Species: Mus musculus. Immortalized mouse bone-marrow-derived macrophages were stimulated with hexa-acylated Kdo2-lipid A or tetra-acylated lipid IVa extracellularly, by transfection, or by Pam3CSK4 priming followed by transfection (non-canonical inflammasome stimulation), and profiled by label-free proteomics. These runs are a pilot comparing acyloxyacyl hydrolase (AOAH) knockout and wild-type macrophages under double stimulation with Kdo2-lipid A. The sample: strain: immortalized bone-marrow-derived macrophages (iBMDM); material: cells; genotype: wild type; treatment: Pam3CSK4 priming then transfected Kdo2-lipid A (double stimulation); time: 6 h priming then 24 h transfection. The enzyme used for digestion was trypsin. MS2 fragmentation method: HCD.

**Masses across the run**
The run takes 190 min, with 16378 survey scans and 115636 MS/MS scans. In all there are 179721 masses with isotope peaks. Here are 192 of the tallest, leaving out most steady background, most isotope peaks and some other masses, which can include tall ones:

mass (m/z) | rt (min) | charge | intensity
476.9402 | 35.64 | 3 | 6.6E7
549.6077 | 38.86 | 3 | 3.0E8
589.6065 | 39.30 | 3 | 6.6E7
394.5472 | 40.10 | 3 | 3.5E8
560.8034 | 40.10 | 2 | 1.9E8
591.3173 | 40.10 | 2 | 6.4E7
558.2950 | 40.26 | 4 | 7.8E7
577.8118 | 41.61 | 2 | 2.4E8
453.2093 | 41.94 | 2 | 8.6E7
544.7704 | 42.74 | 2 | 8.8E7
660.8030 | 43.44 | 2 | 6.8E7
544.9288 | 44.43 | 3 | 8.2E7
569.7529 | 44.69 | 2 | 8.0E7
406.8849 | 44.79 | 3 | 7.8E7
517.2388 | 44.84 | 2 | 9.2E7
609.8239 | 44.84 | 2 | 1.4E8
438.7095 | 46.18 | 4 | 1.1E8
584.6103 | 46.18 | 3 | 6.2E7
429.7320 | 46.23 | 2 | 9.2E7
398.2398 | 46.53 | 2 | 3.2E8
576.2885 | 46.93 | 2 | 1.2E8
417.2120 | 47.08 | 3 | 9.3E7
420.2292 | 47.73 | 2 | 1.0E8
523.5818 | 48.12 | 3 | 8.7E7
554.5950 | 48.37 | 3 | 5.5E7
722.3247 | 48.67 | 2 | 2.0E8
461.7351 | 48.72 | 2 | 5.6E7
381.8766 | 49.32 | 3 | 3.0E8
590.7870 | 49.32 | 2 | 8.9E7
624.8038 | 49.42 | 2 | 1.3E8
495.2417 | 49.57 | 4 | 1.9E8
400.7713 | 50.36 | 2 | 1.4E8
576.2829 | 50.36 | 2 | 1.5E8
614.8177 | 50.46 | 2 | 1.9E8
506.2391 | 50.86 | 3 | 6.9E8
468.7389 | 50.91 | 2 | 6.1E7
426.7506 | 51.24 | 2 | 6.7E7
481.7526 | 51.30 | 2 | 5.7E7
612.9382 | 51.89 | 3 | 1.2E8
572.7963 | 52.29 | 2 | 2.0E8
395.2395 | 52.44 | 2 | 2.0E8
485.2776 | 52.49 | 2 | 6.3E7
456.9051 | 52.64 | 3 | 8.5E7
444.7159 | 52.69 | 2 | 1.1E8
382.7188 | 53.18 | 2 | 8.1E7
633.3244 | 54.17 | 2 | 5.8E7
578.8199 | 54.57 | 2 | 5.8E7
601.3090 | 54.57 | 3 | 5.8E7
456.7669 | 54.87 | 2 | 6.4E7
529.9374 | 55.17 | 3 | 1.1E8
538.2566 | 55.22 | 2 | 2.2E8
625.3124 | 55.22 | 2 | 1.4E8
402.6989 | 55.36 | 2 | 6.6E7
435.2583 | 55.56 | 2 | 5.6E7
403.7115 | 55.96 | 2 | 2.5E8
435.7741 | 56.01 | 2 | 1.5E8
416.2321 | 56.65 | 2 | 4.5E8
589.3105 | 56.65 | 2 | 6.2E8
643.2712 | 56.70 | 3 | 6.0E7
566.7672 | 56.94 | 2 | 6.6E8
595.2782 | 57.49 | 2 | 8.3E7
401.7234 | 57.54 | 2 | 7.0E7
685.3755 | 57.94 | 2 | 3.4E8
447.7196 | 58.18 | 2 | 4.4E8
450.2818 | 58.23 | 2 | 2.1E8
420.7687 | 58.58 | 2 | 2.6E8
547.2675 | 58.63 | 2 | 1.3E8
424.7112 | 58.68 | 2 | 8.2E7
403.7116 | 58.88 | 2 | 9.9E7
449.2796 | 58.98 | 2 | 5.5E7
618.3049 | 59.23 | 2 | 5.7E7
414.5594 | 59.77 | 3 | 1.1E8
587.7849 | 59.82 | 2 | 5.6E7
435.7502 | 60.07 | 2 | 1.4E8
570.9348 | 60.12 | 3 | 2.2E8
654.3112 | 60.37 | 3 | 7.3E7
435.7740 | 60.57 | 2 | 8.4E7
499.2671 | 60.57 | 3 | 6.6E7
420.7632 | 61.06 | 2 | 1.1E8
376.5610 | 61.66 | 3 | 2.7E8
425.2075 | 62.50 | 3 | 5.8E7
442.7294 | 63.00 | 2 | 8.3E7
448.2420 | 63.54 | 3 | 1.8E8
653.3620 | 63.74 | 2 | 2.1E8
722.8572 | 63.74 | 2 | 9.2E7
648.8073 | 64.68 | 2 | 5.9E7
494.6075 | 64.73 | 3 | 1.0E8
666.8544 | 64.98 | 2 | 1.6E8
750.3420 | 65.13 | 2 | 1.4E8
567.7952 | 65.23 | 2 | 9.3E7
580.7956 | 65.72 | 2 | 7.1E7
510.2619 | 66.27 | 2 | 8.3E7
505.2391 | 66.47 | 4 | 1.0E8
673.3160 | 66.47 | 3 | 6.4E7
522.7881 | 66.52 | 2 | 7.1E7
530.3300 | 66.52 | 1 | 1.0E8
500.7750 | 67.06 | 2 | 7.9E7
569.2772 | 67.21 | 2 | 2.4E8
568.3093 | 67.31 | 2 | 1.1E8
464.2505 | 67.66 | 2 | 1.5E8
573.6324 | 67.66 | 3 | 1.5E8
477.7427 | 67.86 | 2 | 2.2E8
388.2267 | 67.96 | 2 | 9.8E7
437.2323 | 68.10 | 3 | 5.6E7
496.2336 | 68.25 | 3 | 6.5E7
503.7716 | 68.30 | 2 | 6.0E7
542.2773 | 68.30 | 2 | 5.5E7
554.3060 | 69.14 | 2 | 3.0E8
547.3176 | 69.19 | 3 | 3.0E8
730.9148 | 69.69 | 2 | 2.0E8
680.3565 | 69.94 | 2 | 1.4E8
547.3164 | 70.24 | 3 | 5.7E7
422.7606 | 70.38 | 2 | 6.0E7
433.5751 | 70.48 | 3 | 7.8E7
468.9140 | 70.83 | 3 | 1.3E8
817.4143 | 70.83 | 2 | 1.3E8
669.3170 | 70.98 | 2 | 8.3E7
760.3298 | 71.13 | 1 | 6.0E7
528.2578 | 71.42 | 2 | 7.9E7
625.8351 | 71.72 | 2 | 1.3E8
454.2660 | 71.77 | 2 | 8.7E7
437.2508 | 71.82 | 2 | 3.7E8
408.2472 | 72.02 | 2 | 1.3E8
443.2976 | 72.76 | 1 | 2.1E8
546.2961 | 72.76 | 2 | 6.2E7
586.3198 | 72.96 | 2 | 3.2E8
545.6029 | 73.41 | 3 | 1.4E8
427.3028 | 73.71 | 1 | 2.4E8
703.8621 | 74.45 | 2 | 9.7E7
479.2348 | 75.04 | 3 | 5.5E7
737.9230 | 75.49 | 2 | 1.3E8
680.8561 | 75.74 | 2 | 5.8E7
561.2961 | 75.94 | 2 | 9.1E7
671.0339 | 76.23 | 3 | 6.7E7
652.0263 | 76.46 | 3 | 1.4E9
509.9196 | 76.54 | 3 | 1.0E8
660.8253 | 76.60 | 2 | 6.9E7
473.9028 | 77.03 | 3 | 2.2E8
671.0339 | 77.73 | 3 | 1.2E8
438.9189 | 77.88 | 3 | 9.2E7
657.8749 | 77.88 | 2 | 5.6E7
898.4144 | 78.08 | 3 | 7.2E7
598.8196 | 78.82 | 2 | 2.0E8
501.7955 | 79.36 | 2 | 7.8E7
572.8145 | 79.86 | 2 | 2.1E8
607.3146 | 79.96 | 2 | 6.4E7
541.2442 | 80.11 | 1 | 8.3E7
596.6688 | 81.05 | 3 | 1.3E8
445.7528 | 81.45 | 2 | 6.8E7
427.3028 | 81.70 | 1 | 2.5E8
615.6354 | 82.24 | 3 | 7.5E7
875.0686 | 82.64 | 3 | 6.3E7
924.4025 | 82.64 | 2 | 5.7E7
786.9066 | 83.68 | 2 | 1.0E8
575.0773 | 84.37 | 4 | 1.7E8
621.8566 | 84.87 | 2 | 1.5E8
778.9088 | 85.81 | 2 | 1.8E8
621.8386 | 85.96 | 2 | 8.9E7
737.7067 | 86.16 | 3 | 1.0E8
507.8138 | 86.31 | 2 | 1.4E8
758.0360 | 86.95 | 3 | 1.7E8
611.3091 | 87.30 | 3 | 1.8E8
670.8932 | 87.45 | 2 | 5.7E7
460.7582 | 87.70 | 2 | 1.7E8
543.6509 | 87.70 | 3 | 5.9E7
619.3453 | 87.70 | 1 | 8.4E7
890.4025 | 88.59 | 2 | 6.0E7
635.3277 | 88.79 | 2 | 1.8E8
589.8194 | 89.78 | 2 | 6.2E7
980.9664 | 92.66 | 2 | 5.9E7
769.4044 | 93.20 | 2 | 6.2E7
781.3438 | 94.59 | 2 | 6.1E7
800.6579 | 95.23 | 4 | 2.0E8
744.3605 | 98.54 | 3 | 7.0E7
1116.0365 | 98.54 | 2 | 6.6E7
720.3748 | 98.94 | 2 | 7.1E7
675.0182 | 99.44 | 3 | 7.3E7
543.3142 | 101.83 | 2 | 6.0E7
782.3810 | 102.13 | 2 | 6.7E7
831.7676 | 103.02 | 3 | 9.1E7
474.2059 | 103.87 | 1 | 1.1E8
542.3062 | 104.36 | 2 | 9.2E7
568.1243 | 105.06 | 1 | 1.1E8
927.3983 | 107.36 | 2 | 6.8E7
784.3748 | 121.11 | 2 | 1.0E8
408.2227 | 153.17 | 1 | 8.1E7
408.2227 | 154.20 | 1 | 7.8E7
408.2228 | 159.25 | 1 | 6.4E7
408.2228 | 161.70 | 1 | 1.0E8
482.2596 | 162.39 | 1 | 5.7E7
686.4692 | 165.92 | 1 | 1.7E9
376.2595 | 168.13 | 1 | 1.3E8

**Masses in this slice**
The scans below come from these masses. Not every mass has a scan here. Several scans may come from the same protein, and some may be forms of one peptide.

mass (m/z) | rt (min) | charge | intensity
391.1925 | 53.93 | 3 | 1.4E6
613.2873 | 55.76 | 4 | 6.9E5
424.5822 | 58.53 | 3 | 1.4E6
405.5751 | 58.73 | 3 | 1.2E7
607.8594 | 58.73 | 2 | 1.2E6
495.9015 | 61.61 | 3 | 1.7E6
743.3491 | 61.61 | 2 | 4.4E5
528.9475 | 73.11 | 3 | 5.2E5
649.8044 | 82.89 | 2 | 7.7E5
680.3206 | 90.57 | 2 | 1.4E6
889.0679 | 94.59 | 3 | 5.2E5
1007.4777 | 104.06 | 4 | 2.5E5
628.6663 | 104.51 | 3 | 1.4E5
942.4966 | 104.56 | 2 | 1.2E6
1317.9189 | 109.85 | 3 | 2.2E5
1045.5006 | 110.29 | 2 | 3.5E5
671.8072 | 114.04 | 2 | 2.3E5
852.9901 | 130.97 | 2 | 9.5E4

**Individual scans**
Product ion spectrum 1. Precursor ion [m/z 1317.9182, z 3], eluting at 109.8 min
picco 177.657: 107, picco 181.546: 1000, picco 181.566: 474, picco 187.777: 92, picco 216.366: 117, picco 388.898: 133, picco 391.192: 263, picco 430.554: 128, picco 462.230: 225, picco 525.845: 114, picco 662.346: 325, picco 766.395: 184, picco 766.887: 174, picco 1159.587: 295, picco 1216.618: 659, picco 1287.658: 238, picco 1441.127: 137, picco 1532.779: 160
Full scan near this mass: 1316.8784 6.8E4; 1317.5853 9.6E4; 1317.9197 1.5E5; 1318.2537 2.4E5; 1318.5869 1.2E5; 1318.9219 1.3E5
Peak identities: y3+ 391.192, y4+ 462.230, y6+ 662.346, y15++ 766.395, y11+ 1159.587, y12+ 1216.618, y13+ 1287.658
Best candidate: SVYLQEFQDKGDAEDGDEYDDPFAGPADTISLASER with an M+1 precursor 0.60
Source protein: Src kinase-associated phosphoprotein 2 (Skap2, Q3UND0), if the peptide is right

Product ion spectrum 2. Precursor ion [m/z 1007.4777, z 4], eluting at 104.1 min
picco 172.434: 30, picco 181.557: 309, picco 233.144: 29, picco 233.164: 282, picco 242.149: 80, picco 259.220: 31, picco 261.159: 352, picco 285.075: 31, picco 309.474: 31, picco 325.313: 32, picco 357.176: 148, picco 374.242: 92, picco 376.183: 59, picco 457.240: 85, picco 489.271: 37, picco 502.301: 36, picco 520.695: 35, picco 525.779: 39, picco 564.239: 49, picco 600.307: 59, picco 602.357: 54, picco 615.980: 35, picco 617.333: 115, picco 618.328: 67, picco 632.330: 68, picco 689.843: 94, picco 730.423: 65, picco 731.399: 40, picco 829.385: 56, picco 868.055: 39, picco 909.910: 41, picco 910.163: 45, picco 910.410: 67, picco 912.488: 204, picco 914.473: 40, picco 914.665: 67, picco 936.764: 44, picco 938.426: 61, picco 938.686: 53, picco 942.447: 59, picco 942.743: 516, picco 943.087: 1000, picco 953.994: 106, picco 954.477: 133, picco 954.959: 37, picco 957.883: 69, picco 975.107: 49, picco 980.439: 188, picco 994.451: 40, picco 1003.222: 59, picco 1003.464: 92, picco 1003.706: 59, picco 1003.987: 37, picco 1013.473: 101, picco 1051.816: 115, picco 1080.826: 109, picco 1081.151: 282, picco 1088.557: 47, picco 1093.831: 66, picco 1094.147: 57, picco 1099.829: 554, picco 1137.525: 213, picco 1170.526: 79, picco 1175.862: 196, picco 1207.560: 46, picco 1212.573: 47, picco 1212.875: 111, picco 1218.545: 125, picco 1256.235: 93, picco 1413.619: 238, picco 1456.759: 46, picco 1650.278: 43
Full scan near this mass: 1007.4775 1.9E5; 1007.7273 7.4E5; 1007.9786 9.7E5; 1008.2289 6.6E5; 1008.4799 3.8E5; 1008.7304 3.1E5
Peak identities: a2+ 233.164, internal LQ 242.149, b2+ 261.159, internal LQD 357.176, b3+ 374.242, b4+ 502.301, b5-NH3+ 600.307, b5+ 617.333, y12++ 632.330, y13++ 689.843, b6+ 730.423, y24+++ 910.410, y9+ 912.488, y25+++ 942.743, y26+++ 980.439, precursor-NH3++++ 1003.222, precursor-NH3++++ M+1 1003.464, y27+++ 1013.473, y28+++ 1051.816, y29+++ 1080.826, y29+++ M+1 1081.151, b10+ 1088.557, y30+++ 1099.829, y31+++ 1137.525, y32+++ 1175.862, y33+++ 1218.545, y34+++ 1256.235, y25++ 1413.619
Best candidate: FILQDLGSDVIPEDDEERGELYDDVDHPAAVSSPQR 0.90
Source protein: Src kinase-associated phosphoprotein 2 (Skap2, Q3UND0)

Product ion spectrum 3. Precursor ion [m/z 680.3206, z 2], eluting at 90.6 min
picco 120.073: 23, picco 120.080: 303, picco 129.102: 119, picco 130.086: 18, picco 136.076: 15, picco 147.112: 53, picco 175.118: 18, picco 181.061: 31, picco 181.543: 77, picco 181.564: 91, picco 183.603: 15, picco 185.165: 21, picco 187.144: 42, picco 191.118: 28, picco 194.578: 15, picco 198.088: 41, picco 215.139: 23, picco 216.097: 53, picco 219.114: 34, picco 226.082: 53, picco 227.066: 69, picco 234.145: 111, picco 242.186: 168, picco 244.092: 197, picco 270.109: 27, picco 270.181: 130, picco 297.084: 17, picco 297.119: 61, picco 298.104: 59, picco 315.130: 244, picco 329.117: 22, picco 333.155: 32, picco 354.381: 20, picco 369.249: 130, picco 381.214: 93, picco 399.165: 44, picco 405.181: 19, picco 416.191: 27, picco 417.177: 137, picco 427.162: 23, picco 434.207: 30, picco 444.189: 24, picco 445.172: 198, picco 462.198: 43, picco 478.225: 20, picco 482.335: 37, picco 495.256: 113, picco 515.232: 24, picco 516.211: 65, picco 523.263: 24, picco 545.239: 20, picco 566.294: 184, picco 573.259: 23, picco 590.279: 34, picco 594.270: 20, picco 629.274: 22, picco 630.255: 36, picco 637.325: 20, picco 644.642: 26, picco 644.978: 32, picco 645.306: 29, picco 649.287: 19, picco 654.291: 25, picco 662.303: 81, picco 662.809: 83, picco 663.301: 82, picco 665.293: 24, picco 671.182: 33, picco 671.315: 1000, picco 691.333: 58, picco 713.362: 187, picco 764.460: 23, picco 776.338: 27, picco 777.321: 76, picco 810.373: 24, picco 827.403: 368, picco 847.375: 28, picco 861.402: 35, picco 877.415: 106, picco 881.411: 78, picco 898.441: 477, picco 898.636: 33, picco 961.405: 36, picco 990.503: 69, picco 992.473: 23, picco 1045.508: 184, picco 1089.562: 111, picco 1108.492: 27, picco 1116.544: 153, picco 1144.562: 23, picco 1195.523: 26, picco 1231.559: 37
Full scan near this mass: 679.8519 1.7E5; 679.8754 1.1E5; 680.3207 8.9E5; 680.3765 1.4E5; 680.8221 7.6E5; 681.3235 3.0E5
Peak identities: immonium F 120.080, y1-H2O+ 129.102, y1-NH3+ 130.086, y1+ 147.112, internal AF-CO 191.118, a2+ 216.097, internal AF 219.114, b2-H2O+ 226.082, b2-NH3+ 227.066, y2+ 234.145, b2+ 244.092, b3-H2O+ 297.119, b3-NH3+ 298.104, b3+ 315.130, internal FAN 333.155, y3+ 381.214, b4-H2O+ 444.189, b4-NH3+ 445.172, b4+ 462.198, y4-NH3+ 478.225, y4+ 495.256, b5-NH3+ 516.211, y9++ 523.263, y5+ 566.294, b6-H2O+ 629.274, b6-NH3+ 630.255, precursor-H2O++ 671.315, y6+ 713.362, b7-H2O+ 776.338, b7-NH3+ 777.321, y7-NH3+ 810.373, y7+ 827.403, b8-H2O+ 847.375, y8-NH3+ 881.411, y8+ 898.441, y9+ 1045.508, b10-H2O+ 1108.492, y10+ 1116.544, b11-H2O+ 1195.523
Best candidate: QDAFANFANFSK 0.99
Source protein: Clathrin interactor 1 (Clint1, Q99KN9)

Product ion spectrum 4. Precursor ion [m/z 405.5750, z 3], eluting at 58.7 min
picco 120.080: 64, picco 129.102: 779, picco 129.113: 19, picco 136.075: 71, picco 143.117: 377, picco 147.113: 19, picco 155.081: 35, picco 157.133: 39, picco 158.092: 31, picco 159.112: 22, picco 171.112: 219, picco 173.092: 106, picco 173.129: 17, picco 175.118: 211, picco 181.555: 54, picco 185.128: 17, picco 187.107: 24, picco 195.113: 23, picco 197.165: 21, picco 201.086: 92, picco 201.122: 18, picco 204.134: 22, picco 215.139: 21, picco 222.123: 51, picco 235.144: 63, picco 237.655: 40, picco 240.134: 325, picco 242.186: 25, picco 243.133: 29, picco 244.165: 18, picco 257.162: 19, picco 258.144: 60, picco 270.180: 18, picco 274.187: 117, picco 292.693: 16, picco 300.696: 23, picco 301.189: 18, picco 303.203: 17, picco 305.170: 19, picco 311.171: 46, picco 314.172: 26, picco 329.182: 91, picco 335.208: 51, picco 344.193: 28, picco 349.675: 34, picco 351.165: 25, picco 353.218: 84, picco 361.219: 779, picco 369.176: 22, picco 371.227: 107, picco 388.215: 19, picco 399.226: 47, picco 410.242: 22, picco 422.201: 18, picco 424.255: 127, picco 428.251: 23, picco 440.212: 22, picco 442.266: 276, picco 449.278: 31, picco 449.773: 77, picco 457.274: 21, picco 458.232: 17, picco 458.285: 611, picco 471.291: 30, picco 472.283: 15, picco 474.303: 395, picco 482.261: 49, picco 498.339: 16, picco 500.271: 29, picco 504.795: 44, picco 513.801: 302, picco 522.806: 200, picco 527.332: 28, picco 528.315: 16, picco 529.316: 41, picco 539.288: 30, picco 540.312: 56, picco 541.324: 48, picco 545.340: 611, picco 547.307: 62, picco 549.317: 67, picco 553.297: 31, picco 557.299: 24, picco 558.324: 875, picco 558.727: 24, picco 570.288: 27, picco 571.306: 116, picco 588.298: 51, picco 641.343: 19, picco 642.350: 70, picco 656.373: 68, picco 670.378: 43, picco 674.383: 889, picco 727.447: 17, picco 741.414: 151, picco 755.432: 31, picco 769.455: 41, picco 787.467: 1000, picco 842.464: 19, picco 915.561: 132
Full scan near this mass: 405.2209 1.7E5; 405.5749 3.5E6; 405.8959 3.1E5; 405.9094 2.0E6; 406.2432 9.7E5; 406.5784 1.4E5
Peak identities: immonium R 129.113, a2+ 143.117, internal AL-CO 157.133, y1-NH3+ 158.092, internal SV-CO 159.112, b2+ 171.112, internal AE-CO 173.092, internal LS-CO 173.129, y1+ 175.118, internal AL 185.128, internal SV 187.107, internal AE 201.086, internal LS 201.122, internal LE-CO 215.139, y4++ 237.655, internal EK-H2O 240.134, internal KL 242.186, internal LE 243.133, y2-NH3+ 257.162, internal EK 258.144, y2+ 274.187, internal LEA 314.172, y6-NH3++ 329.182, y3-NH3+ 344.193, internal EKL-H2O 353.218, y3+ 361.219, internal EKL 371.227, b4-H2O+ 410.242, b4+ 428.251, internal AEKL 442.266, y8-H2O++ 449.278, y8-NH3++ 449.773, y4-NH3+ 457.274, y8++ 458.285, y4+ 474.303, internal EKLE 500.271, y9-H2O++ 513.801, y9++ 522.806, y5-H2O+ 527.332, y5-NH3+ 528.315, y5+ 545.340, y10-H2O++ 549.317, y10++ 558.324, y6-H2O+ 656.373, b6+ 670.378, y6+ 674.383, b7+ 741.414, y7-H2O+ 769.455, y7+ 787.467, y8+ 915.561
Best candidate: VAEKLEALSVR 0.99
Source protein: Ran-specific GTPase-activating protein (Ranbp1, P34022)

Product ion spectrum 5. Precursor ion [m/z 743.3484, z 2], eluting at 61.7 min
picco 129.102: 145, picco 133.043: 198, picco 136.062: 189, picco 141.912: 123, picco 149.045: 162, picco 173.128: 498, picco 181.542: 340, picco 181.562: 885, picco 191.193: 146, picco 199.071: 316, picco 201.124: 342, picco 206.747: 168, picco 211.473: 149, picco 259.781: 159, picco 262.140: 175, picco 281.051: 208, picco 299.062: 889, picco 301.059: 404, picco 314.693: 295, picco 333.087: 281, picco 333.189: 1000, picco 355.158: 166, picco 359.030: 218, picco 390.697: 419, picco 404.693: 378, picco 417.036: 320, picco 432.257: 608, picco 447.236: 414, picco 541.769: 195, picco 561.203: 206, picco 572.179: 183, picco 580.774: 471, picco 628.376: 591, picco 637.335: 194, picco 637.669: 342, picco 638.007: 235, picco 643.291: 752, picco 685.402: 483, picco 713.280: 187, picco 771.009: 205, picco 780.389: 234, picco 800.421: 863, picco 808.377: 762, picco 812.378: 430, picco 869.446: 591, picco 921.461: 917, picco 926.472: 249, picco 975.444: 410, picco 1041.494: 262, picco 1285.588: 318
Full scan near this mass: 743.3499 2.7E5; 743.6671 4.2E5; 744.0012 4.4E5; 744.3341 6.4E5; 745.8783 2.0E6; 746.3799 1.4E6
Peak identities: y1-H2O+ 129.102, a2+ 173.128, b2+ 201.124, y2+ 262.140, y10++ 643.291, y7+ 812.378, y8+ 975.444, y10+ 1285.588
Best candidate: TVFYYYGSDKDK 0.90
Source protein: Src kinase-associated phosphoprotein 2 (Skap2, Q3UND0)

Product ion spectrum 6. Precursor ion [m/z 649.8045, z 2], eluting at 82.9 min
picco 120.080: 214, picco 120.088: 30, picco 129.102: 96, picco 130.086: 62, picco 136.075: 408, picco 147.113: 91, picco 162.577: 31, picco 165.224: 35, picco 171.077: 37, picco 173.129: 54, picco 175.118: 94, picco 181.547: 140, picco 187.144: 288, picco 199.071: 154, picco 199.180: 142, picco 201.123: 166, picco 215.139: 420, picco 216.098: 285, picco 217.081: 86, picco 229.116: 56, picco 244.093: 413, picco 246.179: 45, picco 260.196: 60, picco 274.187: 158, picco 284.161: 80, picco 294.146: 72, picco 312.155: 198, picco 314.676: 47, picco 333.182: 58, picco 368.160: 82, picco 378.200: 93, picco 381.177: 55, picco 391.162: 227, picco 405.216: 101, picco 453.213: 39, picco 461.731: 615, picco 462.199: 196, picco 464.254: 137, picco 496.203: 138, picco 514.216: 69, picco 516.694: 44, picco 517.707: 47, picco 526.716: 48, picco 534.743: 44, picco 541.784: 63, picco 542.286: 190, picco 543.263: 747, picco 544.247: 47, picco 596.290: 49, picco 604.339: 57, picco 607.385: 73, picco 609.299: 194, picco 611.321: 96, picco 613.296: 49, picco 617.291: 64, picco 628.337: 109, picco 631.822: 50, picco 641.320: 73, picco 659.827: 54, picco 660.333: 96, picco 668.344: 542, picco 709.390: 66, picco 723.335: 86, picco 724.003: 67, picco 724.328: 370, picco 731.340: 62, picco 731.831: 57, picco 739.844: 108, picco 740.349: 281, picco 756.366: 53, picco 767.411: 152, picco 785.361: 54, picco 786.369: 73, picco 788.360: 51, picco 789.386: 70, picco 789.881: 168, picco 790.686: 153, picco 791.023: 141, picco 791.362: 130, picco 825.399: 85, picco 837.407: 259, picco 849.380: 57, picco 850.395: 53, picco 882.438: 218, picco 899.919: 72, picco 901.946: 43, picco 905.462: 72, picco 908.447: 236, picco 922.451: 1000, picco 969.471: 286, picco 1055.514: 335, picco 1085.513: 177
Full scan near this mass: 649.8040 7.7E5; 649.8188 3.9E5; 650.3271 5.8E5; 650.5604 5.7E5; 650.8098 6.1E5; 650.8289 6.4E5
Peak identities: immonium F 120.080, immonium Y 136.075, y1+ 175.118, a2+ 216.098, b2+ 244.093, y2+ 274.187, b3+ 391.162, b4+ 462.199, y5+ 609.299, y6+ 724.328, y7+ 837.407, y8+ 908.447, y9+ 1055.514
Best candidate: (+57.02)-GEFAIDGYDVR 0.50; or GE(+57.02)FAIDGYDVR 0.25
The site of the modification is ambiguous.
Source protein: Src kinase-associated phosphoprotein 2 (Skap2, Q3UND0), if the peptide is right

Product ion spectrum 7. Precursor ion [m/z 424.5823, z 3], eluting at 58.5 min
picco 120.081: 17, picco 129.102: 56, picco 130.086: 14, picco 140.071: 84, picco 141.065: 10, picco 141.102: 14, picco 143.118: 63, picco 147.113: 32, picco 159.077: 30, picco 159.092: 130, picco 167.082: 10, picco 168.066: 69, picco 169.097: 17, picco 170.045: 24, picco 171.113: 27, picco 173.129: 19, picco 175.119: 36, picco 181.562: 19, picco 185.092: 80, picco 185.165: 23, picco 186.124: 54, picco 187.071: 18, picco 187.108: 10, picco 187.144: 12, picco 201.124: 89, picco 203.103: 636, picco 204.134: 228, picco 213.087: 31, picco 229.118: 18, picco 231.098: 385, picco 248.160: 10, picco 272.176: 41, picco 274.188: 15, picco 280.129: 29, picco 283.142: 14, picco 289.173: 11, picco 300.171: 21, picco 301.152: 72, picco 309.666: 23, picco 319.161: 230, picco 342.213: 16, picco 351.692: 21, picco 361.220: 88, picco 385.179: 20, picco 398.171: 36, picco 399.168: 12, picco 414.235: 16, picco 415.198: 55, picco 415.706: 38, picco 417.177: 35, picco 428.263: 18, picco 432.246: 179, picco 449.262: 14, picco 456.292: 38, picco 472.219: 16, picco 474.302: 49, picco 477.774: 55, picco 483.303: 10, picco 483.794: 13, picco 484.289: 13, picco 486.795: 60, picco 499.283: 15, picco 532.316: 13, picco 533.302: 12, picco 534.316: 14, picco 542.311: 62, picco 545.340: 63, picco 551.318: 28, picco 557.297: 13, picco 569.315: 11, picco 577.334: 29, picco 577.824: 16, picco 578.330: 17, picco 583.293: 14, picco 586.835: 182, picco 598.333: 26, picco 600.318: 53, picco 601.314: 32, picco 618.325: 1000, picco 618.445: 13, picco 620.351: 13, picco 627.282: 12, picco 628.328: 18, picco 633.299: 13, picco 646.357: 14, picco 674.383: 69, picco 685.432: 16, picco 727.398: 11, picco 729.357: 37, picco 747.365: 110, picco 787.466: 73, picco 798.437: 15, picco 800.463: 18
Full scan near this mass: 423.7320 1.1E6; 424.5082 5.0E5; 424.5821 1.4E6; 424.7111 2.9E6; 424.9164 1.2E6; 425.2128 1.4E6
Relative to scan 4, this peptide measures about 57.02 Da heavier. Shared peaks include scan 4's b2+, y1+, y2+, y3+, y4+, y5+, y6+ and y7+. Shifted by that mass, divided by the ion's charge: that scan's b6+ to 727.398, b7+ to 798.437, y8++ to 486.795, y9++ to 551.318, y10++ to 586.835.
Peak identities: a2+ 143.118, b2+ 171.113, y1+ 175.119, y2+ 274.188, y3+ 361.220, y4-H2O+ 456.292, y4+ 474.302, y8++ 486.795, y9-H2O++ 542.311, y5+ 545.340, y9++ 551.318, y10++ 586.835, y6+ 674.383, b6+ 727.398, y7+ 787.466, b7+ 798.437
Best candidate: VAEK(+57.02)LEALSVR 0.85
Source protein: Ran-specific GTPase-activating protein (Ranbp1, P34022)

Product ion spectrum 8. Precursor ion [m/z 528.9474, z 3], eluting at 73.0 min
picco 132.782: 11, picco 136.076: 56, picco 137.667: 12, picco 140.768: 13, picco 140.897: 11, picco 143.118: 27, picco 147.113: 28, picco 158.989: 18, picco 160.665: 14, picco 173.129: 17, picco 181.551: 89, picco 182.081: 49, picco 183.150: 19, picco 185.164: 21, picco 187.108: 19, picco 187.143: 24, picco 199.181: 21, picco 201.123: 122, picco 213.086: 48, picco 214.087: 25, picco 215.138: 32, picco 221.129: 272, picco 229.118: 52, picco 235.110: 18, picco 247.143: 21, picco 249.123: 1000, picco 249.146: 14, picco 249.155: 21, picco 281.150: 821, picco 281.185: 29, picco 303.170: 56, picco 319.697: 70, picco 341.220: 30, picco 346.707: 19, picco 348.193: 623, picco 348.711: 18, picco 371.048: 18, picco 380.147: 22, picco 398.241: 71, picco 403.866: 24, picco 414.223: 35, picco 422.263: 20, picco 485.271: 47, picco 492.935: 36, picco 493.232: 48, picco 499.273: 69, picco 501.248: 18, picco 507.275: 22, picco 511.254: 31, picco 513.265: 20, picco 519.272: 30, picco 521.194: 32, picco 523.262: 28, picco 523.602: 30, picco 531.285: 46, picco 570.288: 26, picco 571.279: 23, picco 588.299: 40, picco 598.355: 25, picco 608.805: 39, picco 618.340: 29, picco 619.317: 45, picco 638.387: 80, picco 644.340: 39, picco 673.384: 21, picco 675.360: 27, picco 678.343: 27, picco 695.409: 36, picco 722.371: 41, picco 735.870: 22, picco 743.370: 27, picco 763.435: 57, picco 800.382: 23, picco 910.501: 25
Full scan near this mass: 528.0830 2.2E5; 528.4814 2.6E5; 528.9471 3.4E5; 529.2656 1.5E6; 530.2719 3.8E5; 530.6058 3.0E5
Peak identities: y1+ 147.113, b2+ 235.110, b3+ 348.193, y5-H2O+ 570.288, y5-NH3+ 571.279, y5+ 588.299
Best candidate: SFLVNPEPLTPENK 0.80
Source protein: Double zinc ribbon and ankyrin repeat-containing protein 1 (Dzank1, Q8C008), if the peptide is right

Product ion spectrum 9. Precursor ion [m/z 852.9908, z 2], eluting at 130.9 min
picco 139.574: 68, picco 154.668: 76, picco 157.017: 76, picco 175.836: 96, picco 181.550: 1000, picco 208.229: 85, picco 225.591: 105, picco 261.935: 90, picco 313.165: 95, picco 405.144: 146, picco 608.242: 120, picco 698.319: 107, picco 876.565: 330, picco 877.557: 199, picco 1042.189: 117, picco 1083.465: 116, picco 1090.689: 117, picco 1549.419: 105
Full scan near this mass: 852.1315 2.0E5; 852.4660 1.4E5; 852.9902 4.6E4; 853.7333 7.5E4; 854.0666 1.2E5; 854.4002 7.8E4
Peak identities: b3+ 405.144, b6-H2O+ 698.319, y8+ 876.565, y10+ 1090.689
Best candidate: (+42.01)-M(+15.99)QSPLTIPVPVPVLR 0.60
Source protein: Gem-associated protein 7 (Gemin7, Q9CWY4), if the peptide is right

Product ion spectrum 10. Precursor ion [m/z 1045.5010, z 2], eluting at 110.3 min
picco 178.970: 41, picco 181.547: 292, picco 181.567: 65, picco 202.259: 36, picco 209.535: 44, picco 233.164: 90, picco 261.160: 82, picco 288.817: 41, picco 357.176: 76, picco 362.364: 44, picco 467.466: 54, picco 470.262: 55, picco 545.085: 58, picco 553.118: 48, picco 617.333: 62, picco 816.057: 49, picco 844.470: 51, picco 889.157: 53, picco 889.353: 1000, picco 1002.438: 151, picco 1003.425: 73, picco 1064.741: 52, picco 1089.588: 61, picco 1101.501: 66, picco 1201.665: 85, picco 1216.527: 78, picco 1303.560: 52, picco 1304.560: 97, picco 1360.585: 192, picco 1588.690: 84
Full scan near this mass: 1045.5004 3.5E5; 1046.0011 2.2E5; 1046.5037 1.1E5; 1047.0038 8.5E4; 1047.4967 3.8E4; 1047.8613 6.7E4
Peak identities: a2+ 233.164, b2+ 261.160, internal LQD 357.176, internal ILQD 470.262, b5+ 617.333, y7+ 889.353, y8+ 1002.438, y9+ 1101.501, b11+ 1201.665, y10+ 1216.527, y11+ 1303.560, y12+ 1360.585, y14+ 1588.690
Best candidate: FILQDLGSDVIPEDDEER 0.99
Source protein: Src kinase-associated phosphoprotein 2 (Skap2, Q3UND0)

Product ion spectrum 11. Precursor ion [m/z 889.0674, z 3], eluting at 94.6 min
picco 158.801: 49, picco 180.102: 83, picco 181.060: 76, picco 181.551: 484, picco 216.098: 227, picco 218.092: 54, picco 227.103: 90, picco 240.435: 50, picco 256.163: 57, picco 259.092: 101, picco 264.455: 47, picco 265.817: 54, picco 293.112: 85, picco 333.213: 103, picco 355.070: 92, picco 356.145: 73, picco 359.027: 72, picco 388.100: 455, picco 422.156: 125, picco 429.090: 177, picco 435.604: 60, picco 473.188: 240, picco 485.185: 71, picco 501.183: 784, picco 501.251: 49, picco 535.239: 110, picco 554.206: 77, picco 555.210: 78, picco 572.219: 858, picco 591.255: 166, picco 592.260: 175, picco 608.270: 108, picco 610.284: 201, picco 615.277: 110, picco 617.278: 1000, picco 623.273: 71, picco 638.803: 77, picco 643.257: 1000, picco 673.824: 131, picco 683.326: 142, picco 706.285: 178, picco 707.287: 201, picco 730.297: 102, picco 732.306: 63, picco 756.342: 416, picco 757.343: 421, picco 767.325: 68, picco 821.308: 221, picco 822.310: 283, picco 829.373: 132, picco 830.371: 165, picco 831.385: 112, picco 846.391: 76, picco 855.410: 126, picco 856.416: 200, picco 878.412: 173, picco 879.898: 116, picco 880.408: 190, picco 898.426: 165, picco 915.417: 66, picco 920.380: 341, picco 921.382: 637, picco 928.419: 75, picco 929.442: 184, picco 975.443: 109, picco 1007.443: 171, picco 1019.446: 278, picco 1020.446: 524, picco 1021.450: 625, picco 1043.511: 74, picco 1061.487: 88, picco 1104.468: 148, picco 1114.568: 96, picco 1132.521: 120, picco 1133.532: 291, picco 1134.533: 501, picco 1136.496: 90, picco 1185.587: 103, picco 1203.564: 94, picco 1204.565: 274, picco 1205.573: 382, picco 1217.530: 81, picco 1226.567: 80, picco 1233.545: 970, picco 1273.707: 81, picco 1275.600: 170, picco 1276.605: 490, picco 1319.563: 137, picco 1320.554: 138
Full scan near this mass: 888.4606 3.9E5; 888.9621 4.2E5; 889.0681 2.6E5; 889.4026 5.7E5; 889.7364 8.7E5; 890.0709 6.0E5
Peak identities: b2+ 216.098, y3+ 333.213, y11-H2O++ 608.270, y11++ 617.278, y12++ 673.824, b7-H2O+ 767.325, y8+ 878.412, b8-H2O+ 880.408, b8+ 898.426, y9+ 1007.443, b9+ 1061.487, y10+ 1136.496, y11+ 1233.545, b11+ 1319.563
Best candidate: SQPIDDEIYEELPEEEEDTASVK 0.90
Source protein: Src kinase-associated phosphoprotein 2 (Skap2, Q3UND0)

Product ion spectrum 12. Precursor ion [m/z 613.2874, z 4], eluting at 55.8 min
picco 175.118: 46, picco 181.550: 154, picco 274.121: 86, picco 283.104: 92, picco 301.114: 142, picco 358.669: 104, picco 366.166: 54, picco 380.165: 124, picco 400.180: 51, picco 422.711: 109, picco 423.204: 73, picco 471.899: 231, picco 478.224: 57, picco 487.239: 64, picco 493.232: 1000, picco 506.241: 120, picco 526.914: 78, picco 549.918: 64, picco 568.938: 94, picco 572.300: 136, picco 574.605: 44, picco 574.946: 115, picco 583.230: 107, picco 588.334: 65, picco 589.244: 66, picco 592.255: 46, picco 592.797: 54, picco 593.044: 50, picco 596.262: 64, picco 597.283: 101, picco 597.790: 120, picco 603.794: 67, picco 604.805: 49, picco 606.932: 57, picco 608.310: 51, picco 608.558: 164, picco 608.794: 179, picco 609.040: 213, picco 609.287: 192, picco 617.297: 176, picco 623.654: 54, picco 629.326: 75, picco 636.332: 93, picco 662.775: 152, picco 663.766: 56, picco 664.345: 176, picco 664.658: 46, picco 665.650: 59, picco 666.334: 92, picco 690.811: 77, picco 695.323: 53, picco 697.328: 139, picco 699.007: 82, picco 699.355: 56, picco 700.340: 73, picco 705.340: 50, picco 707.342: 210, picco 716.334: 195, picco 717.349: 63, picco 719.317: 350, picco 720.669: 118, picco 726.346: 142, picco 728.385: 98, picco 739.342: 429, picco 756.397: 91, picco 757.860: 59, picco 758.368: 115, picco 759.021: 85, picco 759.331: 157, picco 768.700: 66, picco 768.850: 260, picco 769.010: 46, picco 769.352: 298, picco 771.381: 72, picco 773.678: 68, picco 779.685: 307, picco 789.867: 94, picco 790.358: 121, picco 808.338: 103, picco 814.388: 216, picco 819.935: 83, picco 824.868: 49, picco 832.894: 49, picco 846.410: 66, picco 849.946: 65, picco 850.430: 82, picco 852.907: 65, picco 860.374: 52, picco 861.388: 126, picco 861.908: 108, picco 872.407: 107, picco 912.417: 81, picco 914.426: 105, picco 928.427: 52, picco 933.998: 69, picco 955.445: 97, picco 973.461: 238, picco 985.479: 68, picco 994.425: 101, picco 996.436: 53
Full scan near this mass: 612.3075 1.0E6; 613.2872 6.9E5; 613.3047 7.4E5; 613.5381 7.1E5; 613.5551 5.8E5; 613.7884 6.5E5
Peak identities: y1+ 175.118, b2+ 274.121, y7++ 358.669, b6++ 380.165, y8++ 422.711, b8-H2O++ 478.224, b8++ 487.239, y13+++ 493.232, y14+++ 526.914, b5+ 596.262, precursor-H2O++++ 608.794, precursor-NH3++++ 609.040, b10++ 609.287, y11++ 617.297, y17+++ 664.658, y12++ 690.811, y13-CH4SO++ 707.342, y7+ 716.334, y19+++ 726.346, y13++ 739.342, b6+ 759.331, y20+++ 779.685, y14++ 789.867, y15++ 846.410, b7+ 872.407, b8-H2O+ 955.445, b8+ 973.461
Best candidate: IC(+57.02)ANHYITPM(+15.99)M(+15.99)ELKPNAGSDR 0.99
Source protein: Ran-specific GTPase-activating protein (Ranbp1, P34022)

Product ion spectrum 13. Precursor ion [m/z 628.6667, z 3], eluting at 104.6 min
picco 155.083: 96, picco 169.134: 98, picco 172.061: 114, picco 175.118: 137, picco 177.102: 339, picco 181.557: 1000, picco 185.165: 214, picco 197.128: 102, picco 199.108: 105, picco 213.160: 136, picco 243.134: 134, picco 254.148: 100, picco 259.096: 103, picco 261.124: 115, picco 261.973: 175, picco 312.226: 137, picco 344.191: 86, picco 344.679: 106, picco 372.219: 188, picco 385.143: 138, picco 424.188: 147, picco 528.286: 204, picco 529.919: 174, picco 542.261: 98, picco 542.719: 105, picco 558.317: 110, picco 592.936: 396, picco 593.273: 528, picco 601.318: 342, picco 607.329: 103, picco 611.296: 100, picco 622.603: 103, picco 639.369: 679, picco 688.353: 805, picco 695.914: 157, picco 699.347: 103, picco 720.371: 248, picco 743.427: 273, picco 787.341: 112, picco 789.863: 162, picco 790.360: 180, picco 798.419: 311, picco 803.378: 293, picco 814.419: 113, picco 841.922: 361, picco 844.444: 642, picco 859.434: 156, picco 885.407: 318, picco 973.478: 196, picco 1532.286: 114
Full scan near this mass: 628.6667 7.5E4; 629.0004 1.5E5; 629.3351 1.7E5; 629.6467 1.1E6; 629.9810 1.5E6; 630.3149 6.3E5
Peak identities: a2+ 185.165, b2+ 213.160, b3+ 312.226, y6++ 344.679, y3-NH3+ 372.219, y5+ 601.318, y6+ 688.353, b7+ 798.419, y8+ 844.444, y9+ 973.478
Best candidate: LVVLDEELEGVSPDELK 0.90
Source protein: Glia maturation factor beta (Gmfb, Q9CQI3)

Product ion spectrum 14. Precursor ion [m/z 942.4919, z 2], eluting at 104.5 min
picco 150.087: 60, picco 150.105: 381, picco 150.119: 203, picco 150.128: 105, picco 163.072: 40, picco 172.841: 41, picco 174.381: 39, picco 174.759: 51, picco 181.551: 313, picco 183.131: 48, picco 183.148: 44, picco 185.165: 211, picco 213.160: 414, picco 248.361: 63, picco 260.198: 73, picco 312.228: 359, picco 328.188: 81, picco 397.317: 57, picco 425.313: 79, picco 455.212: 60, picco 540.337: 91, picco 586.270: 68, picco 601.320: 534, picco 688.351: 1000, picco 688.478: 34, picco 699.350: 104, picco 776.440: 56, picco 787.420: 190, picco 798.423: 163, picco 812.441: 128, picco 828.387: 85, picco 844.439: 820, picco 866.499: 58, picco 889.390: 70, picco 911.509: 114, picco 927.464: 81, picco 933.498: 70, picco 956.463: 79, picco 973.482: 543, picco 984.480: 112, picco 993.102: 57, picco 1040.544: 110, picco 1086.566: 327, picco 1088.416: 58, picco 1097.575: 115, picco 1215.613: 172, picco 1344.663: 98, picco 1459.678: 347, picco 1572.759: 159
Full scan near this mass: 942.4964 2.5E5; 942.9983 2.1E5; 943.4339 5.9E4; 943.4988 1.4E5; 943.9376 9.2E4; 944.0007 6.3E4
The same neutral mass as scan 13, at another charge and at about the same time. The peaks in common include that scan's b2+, b3+, b7+, y5+, y6+, y8+ and y9+.
Peak identities: a2+ 185.165, b2+ 213.160, y2+ 260.198, b3+ 312.228, internal VLD 328.188, a4+ 397.317, b4+ 425.313, internal PDEL 455.212, b5+ 540.337, y5+ 601.320, y6+ 688.351, y7+ 787.420, b7+ 798.423, y8+ 844.439, b8+ 911.509, precursor-H2O++ 933.498, y9-NH3+ 956.463, y9+ 973.482, b9+ 1040.544, y10+ 1086.566, b10+ 1097.575, y11+ 1215.613, y12+ 1344.663, y13+ 1459.678, y14+ 1572.759
Best candidate: LVVLDEELEGVSPDELK 0.99
Source protein: Glia maturation factor beta (Gmfb, Q9CQI3)

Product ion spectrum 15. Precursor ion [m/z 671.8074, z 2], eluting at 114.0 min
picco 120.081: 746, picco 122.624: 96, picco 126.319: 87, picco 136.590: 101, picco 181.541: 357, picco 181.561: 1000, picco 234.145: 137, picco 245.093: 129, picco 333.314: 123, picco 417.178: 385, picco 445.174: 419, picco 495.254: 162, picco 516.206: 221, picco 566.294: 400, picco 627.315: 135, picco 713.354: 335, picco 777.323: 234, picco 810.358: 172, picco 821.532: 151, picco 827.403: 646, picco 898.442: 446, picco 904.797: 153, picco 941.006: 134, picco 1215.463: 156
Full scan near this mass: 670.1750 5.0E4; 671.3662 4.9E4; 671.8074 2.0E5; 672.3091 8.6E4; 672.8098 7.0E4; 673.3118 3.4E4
Compared with scan 3, the neutral mass is about 17.03 Da lighter. The peaks in common include that scan's y2+, y4+, y5+, y6+, y7+ and y8+. Moved by the same mass: scan 3's b4+ to 445.174.
Peak identities: immonium F 120.081, y2+ 234.145, a4+ 417.178, b4+ 445.174, y4+ 495.254, b5+ 516.206, y5+ 566.294, y6+ 713.354, b7+ 777.323, y7+ 827.403, y8+ 898.442
Best candidate: (-17.03)-QDAFANFANFSK 0.99
Source protein: Clathrin interactor 1 (Clint1, Q99KN9)

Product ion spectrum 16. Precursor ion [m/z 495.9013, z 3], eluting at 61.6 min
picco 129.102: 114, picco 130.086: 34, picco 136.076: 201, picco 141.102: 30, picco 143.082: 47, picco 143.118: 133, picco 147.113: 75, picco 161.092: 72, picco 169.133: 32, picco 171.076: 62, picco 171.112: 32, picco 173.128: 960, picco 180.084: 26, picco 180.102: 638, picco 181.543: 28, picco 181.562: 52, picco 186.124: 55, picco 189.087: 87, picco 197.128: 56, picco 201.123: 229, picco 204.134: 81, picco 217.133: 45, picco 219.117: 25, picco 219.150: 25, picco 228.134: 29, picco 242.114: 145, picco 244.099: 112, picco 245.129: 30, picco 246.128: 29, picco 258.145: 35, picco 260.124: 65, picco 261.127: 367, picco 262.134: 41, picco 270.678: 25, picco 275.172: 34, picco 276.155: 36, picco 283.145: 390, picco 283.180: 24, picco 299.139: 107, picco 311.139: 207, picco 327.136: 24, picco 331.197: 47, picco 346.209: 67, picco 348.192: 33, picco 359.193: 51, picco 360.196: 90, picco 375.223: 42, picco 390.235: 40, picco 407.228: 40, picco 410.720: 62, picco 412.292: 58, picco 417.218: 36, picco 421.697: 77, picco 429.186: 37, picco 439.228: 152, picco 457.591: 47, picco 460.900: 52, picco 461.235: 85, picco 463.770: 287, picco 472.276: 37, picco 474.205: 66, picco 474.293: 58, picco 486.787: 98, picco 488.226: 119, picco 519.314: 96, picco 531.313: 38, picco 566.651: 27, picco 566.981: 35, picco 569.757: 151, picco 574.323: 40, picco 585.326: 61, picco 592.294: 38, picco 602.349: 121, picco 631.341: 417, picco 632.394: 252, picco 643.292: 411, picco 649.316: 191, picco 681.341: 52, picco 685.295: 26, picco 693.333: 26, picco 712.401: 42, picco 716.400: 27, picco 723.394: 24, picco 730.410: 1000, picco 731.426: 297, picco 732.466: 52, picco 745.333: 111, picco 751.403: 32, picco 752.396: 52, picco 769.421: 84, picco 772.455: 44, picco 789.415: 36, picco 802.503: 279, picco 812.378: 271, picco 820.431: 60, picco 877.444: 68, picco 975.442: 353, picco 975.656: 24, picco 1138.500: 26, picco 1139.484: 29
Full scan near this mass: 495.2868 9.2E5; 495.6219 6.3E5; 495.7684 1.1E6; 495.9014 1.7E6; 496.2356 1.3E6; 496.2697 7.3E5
The same neutral mass as scan 5, in a different charge state and at about the same time. Shared peaks include that scan's b2+, y7+, y8+ and y10++.
Peak identities: y1-H2O+ 129.102, y1-NH3+ 130.086, immonium Y 136.076, y1+ 147.113, a2+ 173.128, b2+ 201.123, b3+ 348.192, y3+ 390.235, internal FYY 474.205, y8++ 488.226, y9++ 569.757, y5+ 592.294, y10++ 643.292, y6+ 649.316, y7+ 812.378, y8+ 975.442, y9+ 1138.500
Best candidate: TVFYYYGSDKDK 0.99
Source protein: Src kinase-associated phosphoprotein 2 (Skap2, Q3UND0)

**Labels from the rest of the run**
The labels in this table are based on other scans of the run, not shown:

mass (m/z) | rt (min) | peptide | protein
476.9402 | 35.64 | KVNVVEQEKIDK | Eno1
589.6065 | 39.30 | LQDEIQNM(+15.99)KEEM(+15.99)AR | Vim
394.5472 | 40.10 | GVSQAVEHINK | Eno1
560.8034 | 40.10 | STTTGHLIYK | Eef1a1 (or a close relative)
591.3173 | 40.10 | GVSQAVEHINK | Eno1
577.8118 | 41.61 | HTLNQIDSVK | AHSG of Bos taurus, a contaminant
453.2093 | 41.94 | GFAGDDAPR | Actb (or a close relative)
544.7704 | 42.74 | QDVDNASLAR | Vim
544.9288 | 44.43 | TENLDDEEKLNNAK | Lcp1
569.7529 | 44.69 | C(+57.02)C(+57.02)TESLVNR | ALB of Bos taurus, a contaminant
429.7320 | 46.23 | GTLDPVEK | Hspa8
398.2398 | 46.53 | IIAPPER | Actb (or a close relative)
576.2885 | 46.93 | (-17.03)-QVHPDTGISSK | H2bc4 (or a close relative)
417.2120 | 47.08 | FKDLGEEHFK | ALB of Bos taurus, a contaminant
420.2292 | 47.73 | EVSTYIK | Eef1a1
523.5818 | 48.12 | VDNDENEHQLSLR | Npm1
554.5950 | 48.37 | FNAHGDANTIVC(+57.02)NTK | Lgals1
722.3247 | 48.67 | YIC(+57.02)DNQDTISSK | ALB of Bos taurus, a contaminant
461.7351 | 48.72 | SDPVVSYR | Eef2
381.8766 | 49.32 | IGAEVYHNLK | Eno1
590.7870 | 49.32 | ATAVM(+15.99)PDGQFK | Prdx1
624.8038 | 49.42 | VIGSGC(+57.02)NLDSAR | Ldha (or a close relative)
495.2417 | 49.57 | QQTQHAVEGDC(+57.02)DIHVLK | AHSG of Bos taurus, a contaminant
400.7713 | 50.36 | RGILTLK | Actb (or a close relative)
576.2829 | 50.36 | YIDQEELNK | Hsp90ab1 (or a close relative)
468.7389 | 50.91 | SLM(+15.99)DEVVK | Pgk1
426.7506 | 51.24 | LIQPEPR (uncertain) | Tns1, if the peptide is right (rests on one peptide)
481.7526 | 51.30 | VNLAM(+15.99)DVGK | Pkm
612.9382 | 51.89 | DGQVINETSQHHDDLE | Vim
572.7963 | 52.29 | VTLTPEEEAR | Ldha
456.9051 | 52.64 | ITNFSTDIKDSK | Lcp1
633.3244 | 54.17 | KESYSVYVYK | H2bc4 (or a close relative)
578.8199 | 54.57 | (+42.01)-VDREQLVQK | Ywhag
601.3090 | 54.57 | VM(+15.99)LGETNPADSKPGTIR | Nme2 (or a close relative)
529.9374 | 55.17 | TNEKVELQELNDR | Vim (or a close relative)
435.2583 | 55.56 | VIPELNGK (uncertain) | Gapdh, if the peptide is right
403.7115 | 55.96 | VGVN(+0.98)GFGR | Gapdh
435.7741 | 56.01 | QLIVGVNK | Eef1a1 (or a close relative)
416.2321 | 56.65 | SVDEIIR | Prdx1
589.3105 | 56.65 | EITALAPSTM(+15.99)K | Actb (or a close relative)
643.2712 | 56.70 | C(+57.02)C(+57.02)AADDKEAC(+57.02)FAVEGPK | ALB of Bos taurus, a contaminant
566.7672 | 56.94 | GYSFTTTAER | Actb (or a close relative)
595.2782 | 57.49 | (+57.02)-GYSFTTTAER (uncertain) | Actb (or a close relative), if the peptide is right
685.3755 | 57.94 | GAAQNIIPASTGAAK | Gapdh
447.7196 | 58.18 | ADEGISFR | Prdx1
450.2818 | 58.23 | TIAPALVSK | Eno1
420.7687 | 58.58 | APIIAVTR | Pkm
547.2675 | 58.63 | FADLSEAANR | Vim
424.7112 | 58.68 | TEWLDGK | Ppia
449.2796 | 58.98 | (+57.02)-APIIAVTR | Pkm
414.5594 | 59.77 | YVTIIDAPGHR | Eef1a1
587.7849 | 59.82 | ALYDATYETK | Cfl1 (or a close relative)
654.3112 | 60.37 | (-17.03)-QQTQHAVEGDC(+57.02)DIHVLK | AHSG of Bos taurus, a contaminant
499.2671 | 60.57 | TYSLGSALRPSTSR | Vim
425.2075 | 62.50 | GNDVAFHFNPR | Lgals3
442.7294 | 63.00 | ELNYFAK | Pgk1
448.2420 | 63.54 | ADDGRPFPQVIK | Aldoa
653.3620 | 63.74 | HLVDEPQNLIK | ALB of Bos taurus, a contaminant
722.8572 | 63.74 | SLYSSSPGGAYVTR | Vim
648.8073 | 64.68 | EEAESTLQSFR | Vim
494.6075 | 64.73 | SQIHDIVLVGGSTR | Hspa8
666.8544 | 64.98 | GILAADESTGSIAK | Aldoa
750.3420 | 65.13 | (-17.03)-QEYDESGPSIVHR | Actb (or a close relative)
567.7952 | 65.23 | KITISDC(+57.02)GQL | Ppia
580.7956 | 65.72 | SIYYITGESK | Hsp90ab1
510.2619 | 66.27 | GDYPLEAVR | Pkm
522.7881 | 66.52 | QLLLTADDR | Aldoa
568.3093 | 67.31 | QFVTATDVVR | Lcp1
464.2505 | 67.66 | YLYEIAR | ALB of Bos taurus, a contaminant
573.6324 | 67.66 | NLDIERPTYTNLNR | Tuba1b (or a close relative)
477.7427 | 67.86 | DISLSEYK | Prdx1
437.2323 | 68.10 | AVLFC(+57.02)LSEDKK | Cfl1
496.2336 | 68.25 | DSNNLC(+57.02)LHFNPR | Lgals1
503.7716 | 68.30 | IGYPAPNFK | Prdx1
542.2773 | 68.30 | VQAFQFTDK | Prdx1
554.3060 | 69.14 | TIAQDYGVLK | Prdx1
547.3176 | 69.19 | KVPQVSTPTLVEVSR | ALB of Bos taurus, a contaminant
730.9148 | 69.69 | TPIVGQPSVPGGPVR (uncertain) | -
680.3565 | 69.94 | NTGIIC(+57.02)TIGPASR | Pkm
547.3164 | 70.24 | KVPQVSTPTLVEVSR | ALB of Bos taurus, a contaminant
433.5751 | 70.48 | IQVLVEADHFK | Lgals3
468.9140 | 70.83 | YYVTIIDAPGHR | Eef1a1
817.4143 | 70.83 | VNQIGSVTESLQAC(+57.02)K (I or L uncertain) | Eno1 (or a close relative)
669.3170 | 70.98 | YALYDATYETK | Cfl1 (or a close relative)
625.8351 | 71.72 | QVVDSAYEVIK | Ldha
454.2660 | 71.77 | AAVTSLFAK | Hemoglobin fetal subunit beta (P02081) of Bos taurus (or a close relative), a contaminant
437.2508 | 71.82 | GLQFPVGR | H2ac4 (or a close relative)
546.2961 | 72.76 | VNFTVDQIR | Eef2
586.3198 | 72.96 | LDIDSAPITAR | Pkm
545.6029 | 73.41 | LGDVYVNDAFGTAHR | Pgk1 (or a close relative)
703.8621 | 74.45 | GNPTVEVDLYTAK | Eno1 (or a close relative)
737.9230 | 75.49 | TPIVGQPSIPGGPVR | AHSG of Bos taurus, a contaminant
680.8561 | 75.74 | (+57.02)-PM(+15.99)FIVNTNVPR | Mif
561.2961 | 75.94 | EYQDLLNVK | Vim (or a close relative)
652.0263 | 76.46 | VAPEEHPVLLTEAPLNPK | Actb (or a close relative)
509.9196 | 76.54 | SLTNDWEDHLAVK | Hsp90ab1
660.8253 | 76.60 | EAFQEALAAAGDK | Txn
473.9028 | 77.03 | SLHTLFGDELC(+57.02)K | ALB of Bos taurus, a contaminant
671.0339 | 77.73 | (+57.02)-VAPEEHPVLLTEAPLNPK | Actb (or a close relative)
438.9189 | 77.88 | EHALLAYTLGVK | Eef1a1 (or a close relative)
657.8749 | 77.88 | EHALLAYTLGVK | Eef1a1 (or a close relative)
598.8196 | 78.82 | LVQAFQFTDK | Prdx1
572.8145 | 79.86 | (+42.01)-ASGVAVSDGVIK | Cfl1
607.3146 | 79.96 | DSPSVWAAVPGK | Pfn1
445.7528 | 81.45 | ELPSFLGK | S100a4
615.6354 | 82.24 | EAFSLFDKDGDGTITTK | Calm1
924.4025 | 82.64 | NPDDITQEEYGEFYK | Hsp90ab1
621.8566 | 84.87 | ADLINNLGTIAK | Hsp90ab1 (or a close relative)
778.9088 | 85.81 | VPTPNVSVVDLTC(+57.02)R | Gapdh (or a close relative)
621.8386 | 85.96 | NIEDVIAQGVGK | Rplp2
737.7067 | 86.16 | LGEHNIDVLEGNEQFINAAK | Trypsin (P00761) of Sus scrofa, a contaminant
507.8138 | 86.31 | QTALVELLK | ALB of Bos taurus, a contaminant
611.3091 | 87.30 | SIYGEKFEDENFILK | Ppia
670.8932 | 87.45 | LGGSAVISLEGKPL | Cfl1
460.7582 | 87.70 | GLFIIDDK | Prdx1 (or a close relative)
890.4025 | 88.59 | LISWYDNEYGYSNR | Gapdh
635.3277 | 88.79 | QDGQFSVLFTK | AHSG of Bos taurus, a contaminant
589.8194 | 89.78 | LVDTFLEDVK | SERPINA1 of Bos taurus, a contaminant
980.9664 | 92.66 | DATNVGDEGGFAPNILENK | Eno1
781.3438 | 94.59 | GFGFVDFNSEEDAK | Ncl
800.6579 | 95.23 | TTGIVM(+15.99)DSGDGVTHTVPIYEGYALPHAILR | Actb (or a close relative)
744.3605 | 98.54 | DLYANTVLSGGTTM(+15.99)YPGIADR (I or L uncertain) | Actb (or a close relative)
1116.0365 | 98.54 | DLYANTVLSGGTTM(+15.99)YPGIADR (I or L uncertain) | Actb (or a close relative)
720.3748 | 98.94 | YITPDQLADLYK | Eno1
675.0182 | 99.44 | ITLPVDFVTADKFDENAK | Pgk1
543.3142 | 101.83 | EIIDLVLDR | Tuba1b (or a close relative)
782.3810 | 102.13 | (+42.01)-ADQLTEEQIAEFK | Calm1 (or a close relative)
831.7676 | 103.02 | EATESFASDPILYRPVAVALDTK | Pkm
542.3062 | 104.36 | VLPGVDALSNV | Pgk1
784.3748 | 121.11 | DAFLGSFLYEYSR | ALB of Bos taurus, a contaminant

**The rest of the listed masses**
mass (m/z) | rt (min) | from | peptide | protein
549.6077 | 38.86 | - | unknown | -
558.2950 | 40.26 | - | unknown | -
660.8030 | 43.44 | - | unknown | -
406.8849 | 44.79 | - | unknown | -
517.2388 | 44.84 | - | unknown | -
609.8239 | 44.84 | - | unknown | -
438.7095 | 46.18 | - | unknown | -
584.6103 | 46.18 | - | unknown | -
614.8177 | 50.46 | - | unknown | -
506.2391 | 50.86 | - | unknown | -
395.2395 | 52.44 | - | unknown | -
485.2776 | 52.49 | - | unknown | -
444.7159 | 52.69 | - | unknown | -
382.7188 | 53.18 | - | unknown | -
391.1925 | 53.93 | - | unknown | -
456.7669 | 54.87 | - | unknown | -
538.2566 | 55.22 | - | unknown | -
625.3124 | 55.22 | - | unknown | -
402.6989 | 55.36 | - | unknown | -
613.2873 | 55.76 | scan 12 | IC(+57.02)ANHYITPM(+15.99)M(+15.99)ELKPNAGSDR | Ranbp1
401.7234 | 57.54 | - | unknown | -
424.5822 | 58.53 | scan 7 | VAEK(+57.02)LEALSVR | Ranbp1
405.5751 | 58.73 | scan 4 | VAEKLEALSVR | Ranbp1
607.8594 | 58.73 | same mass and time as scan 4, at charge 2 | VAEKLEALSVR | Ranbp1
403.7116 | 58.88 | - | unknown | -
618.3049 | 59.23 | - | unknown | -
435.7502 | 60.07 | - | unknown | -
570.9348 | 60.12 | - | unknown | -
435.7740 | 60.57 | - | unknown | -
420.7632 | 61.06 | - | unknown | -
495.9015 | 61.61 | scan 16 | TVFYYYGSDKDK | Skap2
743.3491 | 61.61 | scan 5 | TVFYYYGSDKDK | Skap2
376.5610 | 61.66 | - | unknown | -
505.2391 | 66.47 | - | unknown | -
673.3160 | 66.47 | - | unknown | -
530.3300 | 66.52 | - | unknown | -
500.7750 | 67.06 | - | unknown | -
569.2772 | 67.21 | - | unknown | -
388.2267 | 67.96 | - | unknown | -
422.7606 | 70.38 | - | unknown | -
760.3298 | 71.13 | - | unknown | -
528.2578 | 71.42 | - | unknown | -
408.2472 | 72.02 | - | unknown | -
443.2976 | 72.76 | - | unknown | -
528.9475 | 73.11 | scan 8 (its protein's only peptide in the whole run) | SFLVNPEPLTPENK (uncertain) | Dzank1, if the peptide is right (rests on one peptide)
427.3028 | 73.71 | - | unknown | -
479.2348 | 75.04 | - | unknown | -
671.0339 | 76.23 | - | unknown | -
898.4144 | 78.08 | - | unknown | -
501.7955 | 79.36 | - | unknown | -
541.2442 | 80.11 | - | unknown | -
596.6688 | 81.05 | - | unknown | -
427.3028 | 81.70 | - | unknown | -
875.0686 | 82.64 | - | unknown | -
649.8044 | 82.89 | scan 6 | (+57.02)-GEFAIDGYDVR (only a guess) | Skap2, if the peptide is right
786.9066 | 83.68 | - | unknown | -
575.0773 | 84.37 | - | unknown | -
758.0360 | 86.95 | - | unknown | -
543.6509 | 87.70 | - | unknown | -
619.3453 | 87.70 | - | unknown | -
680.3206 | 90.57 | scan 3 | QDAFANFANFSK | Clint1
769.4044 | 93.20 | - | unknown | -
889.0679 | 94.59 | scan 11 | SQPIDDEIYEELPEEEEDTASVK | Skap2
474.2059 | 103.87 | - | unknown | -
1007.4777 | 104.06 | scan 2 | FILQDLGSDVIPEDDEERGELYDDVDHPAAVSSPQR | Skap2
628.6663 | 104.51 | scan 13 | LVVLDEELEGVSPDELK | Gmfb
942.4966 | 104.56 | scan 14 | LVVLDEELEGVSPDELK | Gmfb
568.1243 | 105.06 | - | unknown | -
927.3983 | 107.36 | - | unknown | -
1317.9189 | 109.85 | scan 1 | SVYLQEFQDKGDAEDGDEYDDPFAGPADTISLASER with an M+1 precursor (uncertain) | Skap2, if the peptide is right
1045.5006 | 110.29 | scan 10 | FILQDLGSDVIPEDDEER | Skap2
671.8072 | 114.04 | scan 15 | (-17.03)-QDAFANFANFSK | Clint1
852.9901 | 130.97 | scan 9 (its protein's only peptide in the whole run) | (+42.01)-M(+15.99)QSPLTIPVPVPVLR (uncertain) | Gemin7, if the peptide is right (rests on one peptide)
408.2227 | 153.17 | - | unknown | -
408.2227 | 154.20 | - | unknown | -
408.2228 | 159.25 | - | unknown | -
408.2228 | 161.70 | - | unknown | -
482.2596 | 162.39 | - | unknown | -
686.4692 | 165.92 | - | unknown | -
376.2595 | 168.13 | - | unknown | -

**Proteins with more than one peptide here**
- Scans 2, 5, 10, 11 and 16: 4 peptides of Src kinase-associated phosphoprotein 2 (Skap2, Q3UND0). These scans cover residues 147-158 and 216-274 of its 358 residues. Scans 1 and 6 may belong here too.
- Scans 4, 7 and 12: 2 peptides of Ran-specific GTPase-activating protein (Ranbp1, P34022). These scans cover residues 98-118 and 179-189 of its 203 residues.